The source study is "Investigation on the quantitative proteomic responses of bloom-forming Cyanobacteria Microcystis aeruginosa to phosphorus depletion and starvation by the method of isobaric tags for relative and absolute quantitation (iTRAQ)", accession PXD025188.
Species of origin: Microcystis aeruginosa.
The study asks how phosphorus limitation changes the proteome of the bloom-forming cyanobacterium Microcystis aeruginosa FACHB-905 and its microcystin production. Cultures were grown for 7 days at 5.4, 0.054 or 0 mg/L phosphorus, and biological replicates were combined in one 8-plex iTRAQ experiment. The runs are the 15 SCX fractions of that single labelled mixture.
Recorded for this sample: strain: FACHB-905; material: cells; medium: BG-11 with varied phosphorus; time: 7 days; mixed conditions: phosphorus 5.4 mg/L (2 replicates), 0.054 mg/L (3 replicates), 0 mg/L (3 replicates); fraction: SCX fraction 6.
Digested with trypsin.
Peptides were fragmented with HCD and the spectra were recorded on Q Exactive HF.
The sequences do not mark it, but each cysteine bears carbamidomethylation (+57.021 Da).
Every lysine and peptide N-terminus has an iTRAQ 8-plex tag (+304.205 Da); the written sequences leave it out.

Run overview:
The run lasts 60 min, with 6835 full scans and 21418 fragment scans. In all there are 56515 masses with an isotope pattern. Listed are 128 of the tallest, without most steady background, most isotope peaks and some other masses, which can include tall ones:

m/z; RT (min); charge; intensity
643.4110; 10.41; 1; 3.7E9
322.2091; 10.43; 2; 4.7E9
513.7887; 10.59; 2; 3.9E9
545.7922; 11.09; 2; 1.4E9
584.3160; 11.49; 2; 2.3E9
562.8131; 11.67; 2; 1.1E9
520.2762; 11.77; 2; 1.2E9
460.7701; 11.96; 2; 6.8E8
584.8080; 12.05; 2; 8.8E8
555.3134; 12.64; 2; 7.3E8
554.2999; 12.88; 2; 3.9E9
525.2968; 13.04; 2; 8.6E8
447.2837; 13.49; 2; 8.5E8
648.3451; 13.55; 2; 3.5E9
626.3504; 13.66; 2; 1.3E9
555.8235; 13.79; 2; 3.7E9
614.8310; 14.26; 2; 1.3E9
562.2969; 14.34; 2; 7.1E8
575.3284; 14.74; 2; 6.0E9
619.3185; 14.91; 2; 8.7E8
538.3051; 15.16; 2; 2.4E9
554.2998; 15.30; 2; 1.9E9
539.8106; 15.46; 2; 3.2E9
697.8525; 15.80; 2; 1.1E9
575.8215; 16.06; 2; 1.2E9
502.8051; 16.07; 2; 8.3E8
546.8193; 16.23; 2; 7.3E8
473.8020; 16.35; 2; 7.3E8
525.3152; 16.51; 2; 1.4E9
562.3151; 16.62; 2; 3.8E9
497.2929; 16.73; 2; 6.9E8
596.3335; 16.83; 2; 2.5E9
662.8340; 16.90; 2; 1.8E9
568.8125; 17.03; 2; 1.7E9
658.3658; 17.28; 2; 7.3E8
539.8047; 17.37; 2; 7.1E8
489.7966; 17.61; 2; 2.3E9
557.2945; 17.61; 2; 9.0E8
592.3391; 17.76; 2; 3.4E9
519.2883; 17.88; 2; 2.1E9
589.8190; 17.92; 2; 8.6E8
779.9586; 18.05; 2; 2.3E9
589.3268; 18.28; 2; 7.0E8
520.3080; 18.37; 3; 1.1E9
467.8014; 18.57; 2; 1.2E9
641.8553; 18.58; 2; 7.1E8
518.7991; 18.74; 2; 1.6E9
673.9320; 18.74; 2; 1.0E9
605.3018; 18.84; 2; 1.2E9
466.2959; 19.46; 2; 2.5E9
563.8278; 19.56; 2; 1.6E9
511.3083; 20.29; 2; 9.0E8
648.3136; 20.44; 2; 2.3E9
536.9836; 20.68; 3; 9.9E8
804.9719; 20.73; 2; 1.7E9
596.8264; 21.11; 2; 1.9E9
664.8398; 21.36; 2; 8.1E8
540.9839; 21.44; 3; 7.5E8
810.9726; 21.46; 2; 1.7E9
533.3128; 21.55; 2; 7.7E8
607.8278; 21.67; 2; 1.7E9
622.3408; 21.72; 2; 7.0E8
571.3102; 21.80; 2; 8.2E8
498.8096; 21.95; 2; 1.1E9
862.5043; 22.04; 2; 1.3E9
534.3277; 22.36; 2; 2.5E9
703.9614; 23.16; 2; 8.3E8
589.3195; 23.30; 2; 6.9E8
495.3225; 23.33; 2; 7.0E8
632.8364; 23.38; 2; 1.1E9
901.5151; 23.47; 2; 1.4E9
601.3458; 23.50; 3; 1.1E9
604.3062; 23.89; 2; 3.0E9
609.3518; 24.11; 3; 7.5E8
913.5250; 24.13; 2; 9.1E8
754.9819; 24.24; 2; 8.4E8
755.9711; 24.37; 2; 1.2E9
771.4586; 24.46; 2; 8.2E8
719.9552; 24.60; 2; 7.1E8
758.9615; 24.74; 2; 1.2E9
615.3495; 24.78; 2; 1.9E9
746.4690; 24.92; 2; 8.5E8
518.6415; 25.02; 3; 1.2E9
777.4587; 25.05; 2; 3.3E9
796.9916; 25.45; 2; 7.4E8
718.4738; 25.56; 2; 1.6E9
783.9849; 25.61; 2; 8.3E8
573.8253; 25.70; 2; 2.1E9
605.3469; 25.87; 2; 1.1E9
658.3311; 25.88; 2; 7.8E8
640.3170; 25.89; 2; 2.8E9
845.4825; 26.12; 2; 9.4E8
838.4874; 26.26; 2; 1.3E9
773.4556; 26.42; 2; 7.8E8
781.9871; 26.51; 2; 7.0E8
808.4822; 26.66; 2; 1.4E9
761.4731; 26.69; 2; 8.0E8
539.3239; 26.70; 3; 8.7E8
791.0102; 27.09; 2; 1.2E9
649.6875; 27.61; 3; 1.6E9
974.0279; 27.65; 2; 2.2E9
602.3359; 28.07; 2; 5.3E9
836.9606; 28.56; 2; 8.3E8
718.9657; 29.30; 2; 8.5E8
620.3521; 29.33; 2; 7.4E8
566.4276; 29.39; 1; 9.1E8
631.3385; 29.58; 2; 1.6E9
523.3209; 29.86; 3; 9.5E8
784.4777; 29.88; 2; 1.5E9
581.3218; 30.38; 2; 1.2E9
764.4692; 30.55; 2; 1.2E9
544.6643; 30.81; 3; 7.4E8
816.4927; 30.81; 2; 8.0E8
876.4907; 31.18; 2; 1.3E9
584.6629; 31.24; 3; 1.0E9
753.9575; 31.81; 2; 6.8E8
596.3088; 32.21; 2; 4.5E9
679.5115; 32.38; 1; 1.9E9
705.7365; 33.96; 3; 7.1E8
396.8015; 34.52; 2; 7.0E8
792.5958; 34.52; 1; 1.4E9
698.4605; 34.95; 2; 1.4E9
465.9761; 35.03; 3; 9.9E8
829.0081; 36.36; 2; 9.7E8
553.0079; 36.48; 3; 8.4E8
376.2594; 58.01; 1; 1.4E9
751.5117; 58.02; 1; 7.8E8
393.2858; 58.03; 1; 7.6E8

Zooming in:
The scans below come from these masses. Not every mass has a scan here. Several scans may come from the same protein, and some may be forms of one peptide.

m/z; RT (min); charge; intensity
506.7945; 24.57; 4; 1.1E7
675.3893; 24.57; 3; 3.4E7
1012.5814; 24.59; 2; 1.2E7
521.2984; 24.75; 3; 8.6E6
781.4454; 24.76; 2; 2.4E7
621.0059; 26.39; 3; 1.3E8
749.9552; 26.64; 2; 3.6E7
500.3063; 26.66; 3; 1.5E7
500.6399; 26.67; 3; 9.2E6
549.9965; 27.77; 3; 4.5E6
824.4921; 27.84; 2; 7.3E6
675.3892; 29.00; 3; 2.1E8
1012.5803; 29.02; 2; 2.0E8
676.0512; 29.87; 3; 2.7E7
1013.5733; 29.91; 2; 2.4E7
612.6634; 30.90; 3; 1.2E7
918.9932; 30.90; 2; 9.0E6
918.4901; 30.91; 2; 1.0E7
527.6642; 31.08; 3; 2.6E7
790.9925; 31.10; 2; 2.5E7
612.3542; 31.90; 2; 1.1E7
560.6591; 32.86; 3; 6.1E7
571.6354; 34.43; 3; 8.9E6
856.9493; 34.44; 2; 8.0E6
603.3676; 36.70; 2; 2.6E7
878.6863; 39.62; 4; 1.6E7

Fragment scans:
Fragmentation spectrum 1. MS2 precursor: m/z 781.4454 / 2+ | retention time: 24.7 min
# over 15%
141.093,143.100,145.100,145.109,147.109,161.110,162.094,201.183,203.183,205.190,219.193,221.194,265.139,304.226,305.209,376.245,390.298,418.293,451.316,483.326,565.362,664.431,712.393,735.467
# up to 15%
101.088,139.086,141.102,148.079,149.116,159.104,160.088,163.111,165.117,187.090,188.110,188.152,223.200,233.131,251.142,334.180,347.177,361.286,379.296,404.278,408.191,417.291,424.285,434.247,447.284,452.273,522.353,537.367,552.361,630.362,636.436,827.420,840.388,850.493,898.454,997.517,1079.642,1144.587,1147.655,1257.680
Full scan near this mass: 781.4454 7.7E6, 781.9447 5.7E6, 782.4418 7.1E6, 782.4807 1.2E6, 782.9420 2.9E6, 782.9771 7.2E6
Peak assignments: 451.32 is y1+; 552.36 is y2+; 712.39 is y3+; 827.42 is y4+; 898.45 is y5+; 997.52 is y6+; 1144.59 is y7+; 418.29 is b1+; 565.36 is b2+; 664.43 is b3+; 735.47 is b4+; 850.49 is b5+; 390.30 is a1+; 537.37 is a2+; 636.44 is a3+; 305.21 is tag ion
What it could be: {"LFVAN(deam)CTK": "secure"}

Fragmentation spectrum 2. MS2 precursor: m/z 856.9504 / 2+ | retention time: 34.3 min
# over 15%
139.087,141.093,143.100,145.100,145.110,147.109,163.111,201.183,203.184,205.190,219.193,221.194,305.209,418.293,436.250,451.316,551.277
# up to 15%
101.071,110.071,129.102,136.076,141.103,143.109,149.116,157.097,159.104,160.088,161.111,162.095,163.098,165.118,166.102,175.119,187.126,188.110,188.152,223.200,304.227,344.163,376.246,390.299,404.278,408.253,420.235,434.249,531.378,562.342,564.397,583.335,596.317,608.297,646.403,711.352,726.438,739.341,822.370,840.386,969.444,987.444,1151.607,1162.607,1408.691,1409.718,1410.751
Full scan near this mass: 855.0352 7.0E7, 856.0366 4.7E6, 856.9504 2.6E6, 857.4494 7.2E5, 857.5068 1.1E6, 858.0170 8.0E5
Peak assignments: 451.32 is y1+; 726.44 is y3+; 1162.61 is y7+; 436.25 is b1+; 551.28 is b2+; 608.30 is b3+; 739.34 is b4+; 840.39 is b5+; 987.44 is b6+; 562.34 is y2-NH3+; 822.37 is b5-H2O+; 969.44 is b6-H2O+; 408.25 is a1+; 101.07 is immonium Q; 305.21 is tag ion
What it could be: {"MDGMTFFQK": "secure"}

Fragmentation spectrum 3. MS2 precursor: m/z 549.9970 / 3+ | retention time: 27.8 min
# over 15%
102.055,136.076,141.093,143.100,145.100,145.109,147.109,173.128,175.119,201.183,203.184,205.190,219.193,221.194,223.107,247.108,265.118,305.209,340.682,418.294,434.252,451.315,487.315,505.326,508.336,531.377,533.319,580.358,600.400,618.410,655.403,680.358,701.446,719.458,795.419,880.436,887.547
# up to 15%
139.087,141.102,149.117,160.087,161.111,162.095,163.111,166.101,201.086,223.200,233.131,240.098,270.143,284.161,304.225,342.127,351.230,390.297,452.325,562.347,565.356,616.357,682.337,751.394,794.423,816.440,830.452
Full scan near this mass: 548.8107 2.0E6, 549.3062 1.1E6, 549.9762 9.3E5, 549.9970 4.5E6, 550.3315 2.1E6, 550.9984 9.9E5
Peak assignments: 451.32 is y1+; 580.36 is y2+; 830.45 is y4+; 418.29 is b1+; 505.33 is b2+; 618.41 is b3+; 719.46 is b4+; 562.35 is y2-H2O+; 487.32 is b2-H2O+; 600.40 is b3-H2O+; 701.45 is b4-H2O+; 887.55 is b6-H2O+; 390.30 is a1+; 102.06 is immonium E; 136.08 is immonium Y; 305.21 is tag ion
What it could be: {"LSLTVSYEK": "secure"}

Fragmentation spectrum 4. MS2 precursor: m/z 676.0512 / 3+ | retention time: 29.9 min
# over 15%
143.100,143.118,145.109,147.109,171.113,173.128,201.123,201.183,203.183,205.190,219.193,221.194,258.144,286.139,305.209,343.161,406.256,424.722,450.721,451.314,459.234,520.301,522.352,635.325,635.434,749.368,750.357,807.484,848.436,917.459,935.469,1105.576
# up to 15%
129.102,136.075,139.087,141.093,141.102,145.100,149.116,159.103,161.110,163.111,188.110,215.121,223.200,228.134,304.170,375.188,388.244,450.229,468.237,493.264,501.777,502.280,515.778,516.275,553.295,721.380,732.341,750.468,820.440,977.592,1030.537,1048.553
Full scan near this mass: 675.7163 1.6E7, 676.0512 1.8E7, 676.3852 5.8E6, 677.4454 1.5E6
Peak assignments: 451.31 is y1+; 522.35 is y2+; 635.43 is y3+; 750.47 is y4+; 807.48 is y5+; 977.59 is y7+; 406.26 is b1+; 520.30 is b2+; 635.33 is b3+; 749.37 is b4+; 848.44 is b5+; 935.47 is b6+; 1048.55 is b7+; 1105.58 is b8+; 732.34 is b4-NH3+; 917.46 is b6-H2O+; 1030.54 is b7-H2O+; 820.44 is a5+; 143.12 is internal-LG-CO; 171.11 is internal-LG; 173.13 is internal-SL-CO; 201.12 is internal-SL; 228.13 is internal-GLG; 258.14 is internal-SLG; 286.14 is internal-LGD; 343.16 is internal-GLGD; 305.21 is tag ion
What it could be: {"TNN(deam)NVSLGLGDLAK at M+1": "probable"}

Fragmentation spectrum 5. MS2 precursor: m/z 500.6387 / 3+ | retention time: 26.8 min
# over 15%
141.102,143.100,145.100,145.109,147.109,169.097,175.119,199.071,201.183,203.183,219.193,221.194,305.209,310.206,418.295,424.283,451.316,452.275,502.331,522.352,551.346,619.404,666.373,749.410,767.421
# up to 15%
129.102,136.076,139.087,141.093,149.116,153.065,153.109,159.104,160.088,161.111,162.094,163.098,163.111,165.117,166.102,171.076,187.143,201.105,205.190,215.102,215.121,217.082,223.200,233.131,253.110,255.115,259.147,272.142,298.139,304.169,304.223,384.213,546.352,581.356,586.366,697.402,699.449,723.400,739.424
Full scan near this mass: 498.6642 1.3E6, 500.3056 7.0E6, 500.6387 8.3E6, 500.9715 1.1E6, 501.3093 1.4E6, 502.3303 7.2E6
Peak assignments: 451.32 is y1+; 522.35 is y2+; 619.40 is y3+; 310.21 is y3++; 452.28 is b1+; 551.35 is b2+; 666.37 is b3+; 767.42 is b4+; 749.41 is b4-H2O+; 424.28 is a1+; 739.42 is a4+; 141.10 is internal-PA-CO; 169.10 is internal-PA; 199.07 is internal-DT-H2O; 215.10 is internal-VD; 217.08 is internal-DT; 305.21 is tag ion
What it could be: {"FVDTLPAK at M+1": "secure"}

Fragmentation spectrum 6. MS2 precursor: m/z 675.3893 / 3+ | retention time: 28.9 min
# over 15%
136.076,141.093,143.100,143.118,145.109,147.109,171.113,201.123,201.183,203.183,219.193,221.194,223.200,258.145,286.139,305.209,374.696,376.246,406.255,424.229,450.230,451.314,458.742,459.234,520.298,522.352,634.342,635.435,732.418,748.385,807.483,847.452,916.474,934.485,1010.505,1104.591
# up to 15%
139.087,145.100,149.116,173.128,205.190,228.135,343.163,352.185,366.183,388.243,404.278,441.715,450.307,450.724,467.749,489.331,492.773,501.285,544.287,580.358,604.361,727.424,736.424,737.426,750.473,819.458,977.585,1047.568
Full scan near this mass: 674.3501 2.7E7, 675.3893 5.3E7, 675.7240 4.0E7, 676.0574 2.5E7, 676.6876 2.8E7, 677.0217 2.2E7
Peak assignments: 451.31 is y1+; 522.35 is y2+; 635.44 is y3+; 807.48 is y5+; 977.59 is y7+; 406.26 is b1+; 520.30 is b2+; 634.34 is b3+; 748.39 is b4+; 847.45 is b5+; 934.49 is b6+; 1047.57 is b7+; 1104.59 is b8+; 916.47 is b6-H2O+; 819.46 is a5+; 228.14 is internal-GLG; 258.15 is internal-SLG; 286.14 is internal-LGD; 305.21 is tag ion
What it could be: {"TNNNVSLGLGDLAK": "secure"}

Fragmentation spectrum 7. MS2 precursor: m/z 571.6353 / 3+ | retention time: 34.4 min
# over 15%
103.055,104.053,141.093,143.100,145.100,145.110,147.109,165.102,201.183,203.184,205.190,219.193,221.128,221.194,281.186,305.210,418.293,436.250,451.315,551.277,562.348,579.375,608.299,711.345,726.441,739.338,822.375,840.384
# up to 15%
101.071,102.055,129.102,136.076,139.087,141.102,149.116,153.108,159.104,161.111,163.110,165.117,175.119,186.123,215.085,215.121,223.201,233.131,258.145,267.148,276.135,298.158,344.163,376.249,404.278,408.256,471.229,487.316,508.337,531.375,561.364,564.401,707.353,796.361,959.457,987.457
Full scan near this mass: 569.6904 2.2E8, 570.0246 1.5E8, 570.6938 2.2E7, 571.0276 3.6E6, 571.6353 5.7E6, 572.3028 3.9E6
The same neutral mass as scan 2, in a different charge state and at about the same time. The peaks in common include scan 2's b1+, b2+, b3+, b4+, b5+, b6+, y1+ and y3+.
Peak assignments: 451.32 is y1+; 579.38 is y2+; 726.44 is y3+; 436.25 is b1+; 551.28 is b2+; 608.30 is b3+; 739.34 is b4+; 840.38 is b5+; 987.46 is b6+; 561.36 is y2-H2O+; 562.35 is y2-NH3+; 822.38 is b5-H2O+; 408.26 is a1+; 711.35 is a4+; 959.46 is a6+; 101.07 is immonium Q; 104.05 is immonium M; 305.21 is tag ion
What it could be: {"MDGMTFFQK": "secure"}

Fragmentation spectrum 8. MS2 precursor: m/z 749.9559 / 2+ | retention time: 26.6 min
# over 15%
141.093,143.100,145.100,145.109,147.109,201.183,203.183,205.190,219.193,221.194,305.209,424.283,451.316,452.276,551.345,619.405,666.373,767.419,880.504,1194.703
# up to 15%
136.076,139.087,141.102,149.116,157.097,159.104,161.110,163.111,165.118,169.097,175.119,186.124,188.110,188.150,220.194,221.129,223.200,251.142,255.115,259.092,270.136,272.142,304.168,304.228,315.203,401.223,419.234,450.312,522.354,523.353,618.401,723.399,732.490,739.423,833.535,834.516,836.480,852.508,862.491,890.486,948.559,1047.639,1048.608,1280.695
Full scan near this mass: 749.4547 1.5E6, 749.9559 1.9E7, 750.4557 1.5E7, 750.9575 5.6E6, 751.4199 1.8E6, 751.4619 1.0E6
Peak assignments: 451.32 is y1+; 522.35 is y2+; 619.41 is y3+; 732.49 is y4+; 833.54 is y5+; 948.56 is y6+; 1047.64 is y7+; 452.28 is b1+; 551.35 is b2+; 666.37 is b3+; 767.42 is b4+; 880.50 is b5+; 1048.61 is b7+; 862.49 is b5-H2O+; 424.28 is a1+; 523.35 is a2+; 739.42 is a4+; 852.51 is a5+; 141.10 is internal-PA-CO; 169.10 is internal-PA; 305.21 is tag ion
What it could be: {"FVDTLPAK": "secure"}

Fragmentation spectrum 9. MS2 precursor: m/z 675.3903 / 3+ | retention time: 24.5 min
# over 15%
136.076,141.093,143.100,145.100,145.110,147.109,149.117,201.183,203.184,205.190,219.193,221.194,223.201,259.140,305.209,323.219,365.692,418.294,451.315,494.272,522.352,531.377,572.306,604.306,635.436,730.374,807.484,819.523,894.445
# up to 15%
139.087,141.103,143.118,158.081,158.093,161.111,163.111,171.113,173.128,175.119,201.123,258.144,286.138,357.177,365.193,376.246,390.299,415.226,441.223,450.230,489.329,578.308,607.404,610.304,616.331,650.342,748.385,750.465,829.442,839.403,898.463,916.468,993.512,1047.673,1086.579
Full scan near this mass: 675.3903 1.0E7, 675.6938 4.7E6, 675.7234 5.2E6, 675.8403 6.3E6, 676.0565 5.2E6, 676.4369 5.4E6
The same precursor as scan 6, but 4 min earlier. Shared peaks include that scan's b4+, y1+, y2+, y3+ and y5+.
Peak assignments: 451.32 is y1+; 522.35 is y2+; 635.44 is y3+; 750.47 is y4+; 807.48 is y5+; 748.39 is b4+; 616.33 is b3-H2O+; 730.37 is b4-H2O+; 829.44 is b5-H2O+; 916.47 is b6-H2O+; 1086.58 is b8-H2O+; 305.21 is tag ion
What it could be: {"TNNNVSLGLGDLAK": "probable"}

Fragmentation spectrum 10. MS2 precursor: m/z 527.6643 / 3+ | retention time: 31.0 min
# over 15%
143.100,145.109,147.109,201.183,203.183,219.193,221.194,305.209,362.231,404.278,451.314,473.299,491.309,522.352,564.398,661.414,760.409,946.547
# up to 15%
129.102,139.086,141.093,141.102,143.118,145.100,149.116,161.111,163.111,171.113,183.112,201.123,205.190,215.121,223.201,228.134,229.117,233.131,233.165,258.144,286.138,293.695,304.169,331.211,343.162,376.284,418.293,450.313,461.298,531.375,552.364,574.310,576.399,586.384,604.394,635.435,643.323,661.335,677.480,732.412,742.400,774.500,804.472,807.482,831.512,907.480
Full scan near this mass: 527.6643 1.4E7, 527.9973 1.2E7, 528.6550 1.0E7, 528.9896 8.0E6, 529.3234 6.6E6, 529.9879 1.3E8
Relative to scan 6, this peptide measures about 443.18 Da lighter. Recurring here: scan 6's y1+, y2+, y3+ and y5+. Shifted by that mass: that scan's b5+ to 404.28 (b1+ here), b6+ to 491.31 (b2+ here), b7+ to 604.39 (b3+ here), b8+ to 661.41 (b4+ here).
Peak assignments: 451.31 is y1+; 522.35 is y2+; 635.44 is y3+; 807.48 is y5+; 404.28 is b1+; 491.31 is b2+; 604.39 is b3+; 661.41 is b4+; 774.50 is b5+; 831.51 is b6+; 946.55 is b7+; 473.30 is b2-H2O+; 586.38 is b3-H2O+; 376.28 is a1+; 576.40 is a3+; 228.13 is internal-GLG; 258.14 is internal-SLG; 286.14 is internal-LGD; 305.21 is tag ion
What it could be: {"VSLGLGDLAK": "secure"}

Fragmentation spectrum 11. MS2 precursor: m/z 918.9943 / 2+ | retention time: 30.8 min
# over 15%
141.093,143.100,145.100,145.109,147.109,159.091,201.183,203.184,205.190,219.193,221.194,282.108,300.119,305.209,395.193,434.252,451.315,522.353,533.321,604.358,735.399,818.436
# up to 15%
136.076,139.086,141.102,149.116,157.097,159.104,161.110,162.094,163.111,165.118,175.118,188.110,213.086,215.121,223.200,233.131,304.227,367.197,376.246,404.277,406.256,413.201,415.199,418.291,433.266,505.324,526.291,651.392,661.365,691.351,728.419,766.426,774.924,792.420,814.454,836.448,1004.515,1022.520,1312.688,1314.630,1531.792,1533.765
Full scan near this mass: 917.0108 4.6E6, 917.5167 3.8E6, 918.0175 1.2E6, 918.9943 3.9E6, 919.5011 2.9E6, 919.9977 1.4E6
Peak assignments: 451.32 is y1+; 522.35 is y2+; 651.39 is y3+; 814.45 is y4+; 434.25 is b1+; 533.32 is b2+; 604.36 is b3+; 735.40 is b4+; 836.45 is b5+; 1022.52 is b6+; 1314.63 is b8+; 818.44 is b5-H2O+; 1004.52 is b6-H2O+; 406.26 is a1+; 505.32 is a2+; 136.08 is immonium Y; 159.09 is immonium W; 305.21 is tag ion
What it could be: {"EVAMTWYEAK at M+1": "secure"}

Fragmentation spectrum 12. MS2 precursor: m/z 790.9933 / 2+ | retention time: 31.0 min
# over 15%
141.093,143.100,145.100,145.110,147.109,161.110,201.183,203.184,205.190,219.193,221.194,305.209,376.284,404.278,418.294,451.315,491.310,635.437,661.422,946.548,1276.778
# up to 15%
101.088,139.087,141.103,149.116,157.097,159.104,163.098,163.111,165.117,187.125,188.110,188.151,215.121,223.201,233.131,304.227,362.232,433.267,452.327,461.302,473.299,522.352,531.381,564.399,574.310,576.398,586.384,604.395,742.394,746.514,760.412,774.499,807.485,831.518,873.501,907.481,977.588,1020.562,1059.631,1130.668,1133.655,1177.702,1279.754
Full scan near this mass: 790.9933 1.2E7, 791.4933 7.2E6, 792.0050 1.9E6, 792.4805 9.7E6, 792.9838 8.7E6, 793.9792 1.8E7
Same neutral mass as scan 10, at another charge and at about the same time. Recurring here: that scan's b4+, b5+, b6+, b7+, y1+, y2+, y3+ and y5+.
Peak assignments: 451.32 is y1+; 522.35 is y2+; 635.44 is y3+; 807.49 is y5+; 977.59 is y7+; 1177.70 is y9+; 404.28 is b1+; 491.31 is b2+; 604.40 is b3+; 661.42 is b4+; 774.50 is b5+; 831.52 is b6+; 946.55 is b7+; 1059.63 is b8+; 1130.67 is b9+; 473.30 is b2-H2O+; 586.38 is b3-H2O+; 376.28 is a1+; 576.40 is a3+; 305.21 is tag ion
What it could be: {"VSLGLGDLAK": "secure"}

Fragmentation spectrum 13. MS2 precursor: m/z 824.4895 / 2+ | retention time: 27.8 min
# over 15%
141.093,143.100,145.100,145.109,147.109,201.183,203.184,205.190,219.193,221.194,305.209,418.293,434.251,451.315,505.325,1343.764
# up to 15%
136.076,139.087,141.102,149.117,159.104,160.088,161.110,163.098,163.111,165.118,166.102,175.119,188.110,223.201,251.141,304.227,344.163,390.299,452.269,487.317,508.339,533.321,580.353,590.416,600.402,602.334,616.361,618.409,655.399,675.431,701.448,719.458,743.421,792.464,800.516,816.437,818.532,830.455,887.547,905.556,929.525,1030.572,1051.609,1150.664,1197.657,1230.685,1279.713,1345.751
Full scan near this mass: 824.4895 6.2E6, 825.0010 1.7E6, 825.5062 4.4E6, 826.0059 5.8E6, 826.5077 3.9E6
The same neutral mass as scan 3, in a different charge state and at about the same time. Shared peaks include scan 3's b1+, b2+, b3+, b4+, y1+, y2+ and y4+.
Peak assignments: 451.32 is y1+; 580.35 is y2+; 743.42 is y3+; 830.46 is y4+; 929.53 is y5+; 1030.57 is y6+; 1230.69 is y8+; 418.29 is b1+; 505.33 is b2+; 618.41 is b3+; 719.46 is b4+; 818.53 is b5+; 905.56 is b6+; 1197.66 is b8+; 487.32 is b2-H2O+; 600.40 is b3-H2O+; 701.45 is b4-H2O+; 800.52 is b5-H2O+; 887.55 is b6-H2O+; 390.30 is a1+; 590.42 is a3+; 136.08 is immonium Y; 305.21 is tag ion
What it could be: {"LSLTVSYEK": "secure"}

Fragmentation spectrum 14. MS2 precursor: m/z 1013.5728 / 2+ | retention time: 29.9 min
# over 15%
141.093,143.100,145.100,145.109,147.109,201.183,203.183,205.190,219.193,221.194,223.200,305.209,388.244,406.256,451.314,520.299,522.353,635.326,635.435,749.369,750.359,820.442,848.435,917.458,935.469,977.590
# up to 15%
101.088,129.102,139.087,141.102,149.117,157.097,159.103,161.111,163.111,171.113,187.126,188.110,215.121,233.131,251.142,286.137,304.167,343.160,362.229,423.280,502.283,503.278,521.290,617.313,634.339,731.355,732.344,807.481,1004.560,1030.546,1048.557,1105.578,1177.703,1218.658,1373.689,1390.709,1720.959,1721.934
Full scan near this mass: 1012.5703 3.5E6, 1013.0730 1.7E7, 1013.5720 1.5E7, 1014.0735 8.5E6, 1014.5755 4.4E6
Peak assignments: 451.31 is y1+; 522.35 is y2+; 635.44 is y3+; 807.48 is y5+; 977.59 is y7+; 1177.70 is y9+; 406.26 is b1+; 520.30 is b2+; 634.34 is b3+; 749.37 is b4+; 848.44 is b5+; 935.47 is b6+; 1048.56 is b7+; 1105.58 is b8+; 1218.66 is b9+; 1390.71 is b11+; 502.28 is b2-H2O+; 503.28 is b2-NH3+; 617.31 is b3-NH3+; 731.36 is b4-H2O+; 732.34 is b4-NH3+; 917.46 is b6-H2O+; 1030.55 is b7-H2O+; 1373.69 is b11-NH3+; 820.44 is a5+; 1004.56 is precursor-NH3++; 286.14 is internal-LGD; 343.16 is internal-GLGD; 305.21 is tag ion
What it could be: {"TNNN(deam)VSLGLGDLAK at M+1": "favoured", "TN(deam)NNVSLGLGDLAK at M+1": "outside chance"}

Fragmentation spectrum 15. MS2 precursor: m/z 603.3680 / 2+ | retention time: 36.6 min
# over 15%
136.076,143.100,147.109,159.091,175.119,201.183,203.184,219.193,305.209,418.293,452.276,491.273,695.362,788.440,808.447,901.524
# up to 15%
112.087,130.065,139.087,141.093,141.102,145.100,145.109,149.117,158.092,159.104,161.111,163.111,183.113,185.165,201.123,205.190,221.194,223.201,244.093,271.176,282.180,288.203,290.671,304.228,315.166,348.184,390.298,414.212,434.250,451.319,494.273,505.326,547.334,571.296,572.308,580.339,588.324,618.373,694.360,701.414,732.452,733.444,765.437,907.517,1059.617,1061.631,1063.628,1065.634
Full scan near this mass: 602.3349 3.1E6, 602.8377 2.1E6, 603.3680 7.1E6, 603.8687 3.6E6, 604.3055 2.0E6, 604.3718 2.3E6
Peak assignments: 175.12 is y1+; 288.20 is y2+; 588.32 is y4+; 701.41 is y5+; 788.44 is y6+; 418.29 is b1+; 505.33 is b2+; 732.45 is b4+; 158.09 is y1-NH3+; 271.18 is y2-NH3+; 571.30 is y4-NH3+; 390.30 is a1+; 315.17 is internal-SIN; 414.21 is internal-INW; 112.09 is immonium R-NH3; 159.09 is immonium W
What it could be: {"ISINWLR": "secure"}

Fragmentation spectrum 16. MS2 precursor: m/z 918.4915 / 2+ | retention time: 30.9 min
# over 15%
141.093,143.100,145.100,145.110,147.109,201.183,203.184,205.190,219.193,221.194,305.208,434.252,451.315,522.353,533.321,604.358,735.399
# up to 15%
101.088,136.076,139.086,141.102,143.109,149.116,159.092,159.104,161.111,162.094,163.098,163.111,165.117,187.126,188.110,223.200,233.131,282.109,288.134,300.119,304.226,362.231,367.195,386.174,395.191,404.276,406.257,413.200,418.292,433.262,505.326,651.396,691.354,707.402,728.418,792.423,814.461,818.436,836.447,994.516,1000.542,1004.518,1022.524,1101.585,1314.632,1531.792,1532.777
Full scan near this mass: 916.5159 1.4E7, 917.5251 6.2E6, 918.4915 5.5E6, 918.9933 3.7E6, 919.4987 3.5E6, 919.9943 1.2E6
Peak assignments: 451.32 is y1+; 522.35 is y2+; 651.40 is y3+; 814.46 is y4+; 1000.54 is y5+; 1101.59 is y6+; 434.25 is b1+; 533.32 is b2+; 604.36 is b3+; 735.40 is b4+; 836.45 is b5+; 1022.52 is b6+; 1314.63 is b8+; 818.44 is b5-H2O+; 1004.52 is b6-H2O+; 406.26 is a1+; 505.33 is a2+; 707.40 is a4+; 136.08 is immonium Y; 159.09 is immonium W
What it could be: {"EVAMTWYEAK": "secure"}

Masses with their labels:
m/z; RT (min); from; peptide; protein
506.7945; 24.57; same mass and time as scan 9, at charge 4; TNNNVSLGLGDLAK; psbV
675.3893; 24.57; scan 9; TNNNVSLGLGDLAK; psbV
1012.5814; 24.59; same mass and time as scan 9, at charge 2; TNNNVSLGLGDLAK; psbV
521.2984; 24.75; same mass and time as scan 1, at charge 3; LFVAN(deam)CTK; psbV
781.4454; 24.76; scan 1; LFVAN(deam)CTK; psbV
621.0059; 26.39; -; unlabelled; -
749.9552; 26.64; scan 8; FVDTLPAK; pheT
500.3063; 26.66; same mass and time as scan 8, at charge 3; FVDTLPAK; pheT
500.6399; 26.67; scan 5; FVDTLPAK at M+1; pheT
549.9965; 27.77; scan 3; LSLTVSYEK; pheT
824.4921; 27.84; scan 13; LSLTVSYEK; pheT
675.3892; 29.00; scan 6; TNNNVSLGLGDLAK; psbV
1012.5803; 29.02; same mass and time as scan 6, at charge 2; TNNNVSLGLGDLAK; psbV
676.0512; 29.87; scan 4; TNN(deam)NVSLGLGDLAK at M+1; psbV
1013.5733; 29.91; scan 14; TNNN(deam)VSLGLGDLAK at M+1 (uncertain); psbV
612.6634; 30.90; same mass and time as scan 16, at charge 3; EVAMTWYEAK; pheT
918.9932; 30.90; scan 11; EVAMTWYEAK at M+1; pheT
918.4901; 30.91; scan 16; EVAMTWYEAK; pheT
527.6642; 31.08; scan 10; VSLGLGDLAK; psbV
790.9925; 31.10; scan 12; VSLGLGDLAK; psbV
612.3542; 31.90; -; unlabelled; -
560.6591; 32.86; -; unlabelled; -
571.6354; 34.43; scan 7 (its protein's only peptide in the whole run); MDGMTFFQK; ycf58 (rests on one peptide)
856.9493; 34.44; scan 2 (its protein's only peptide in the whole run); MDGMTFFQK; ycf58 (rests on one peptide)
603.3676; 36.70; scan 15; ISINWLR; pheT
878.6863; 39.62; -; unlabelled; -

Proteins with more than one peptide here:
- Scans 1, 4, 6, 9, 10, 12 and 14: 3 peptides of Photosystem II extrinsic protein V (psbV, B0JSW0). These scans cover residues 58-65 and 74-87 of its 161 residues.
- Scans 3, 5, 8, 11, 13, 15 and 16: 4 peptides of Phenylalanine--tRNA ligase beta subunit (pheT, B0JNE3). These scans cover residues 3-9, 494-501, 620-629 and 639-647 of its 811 residues.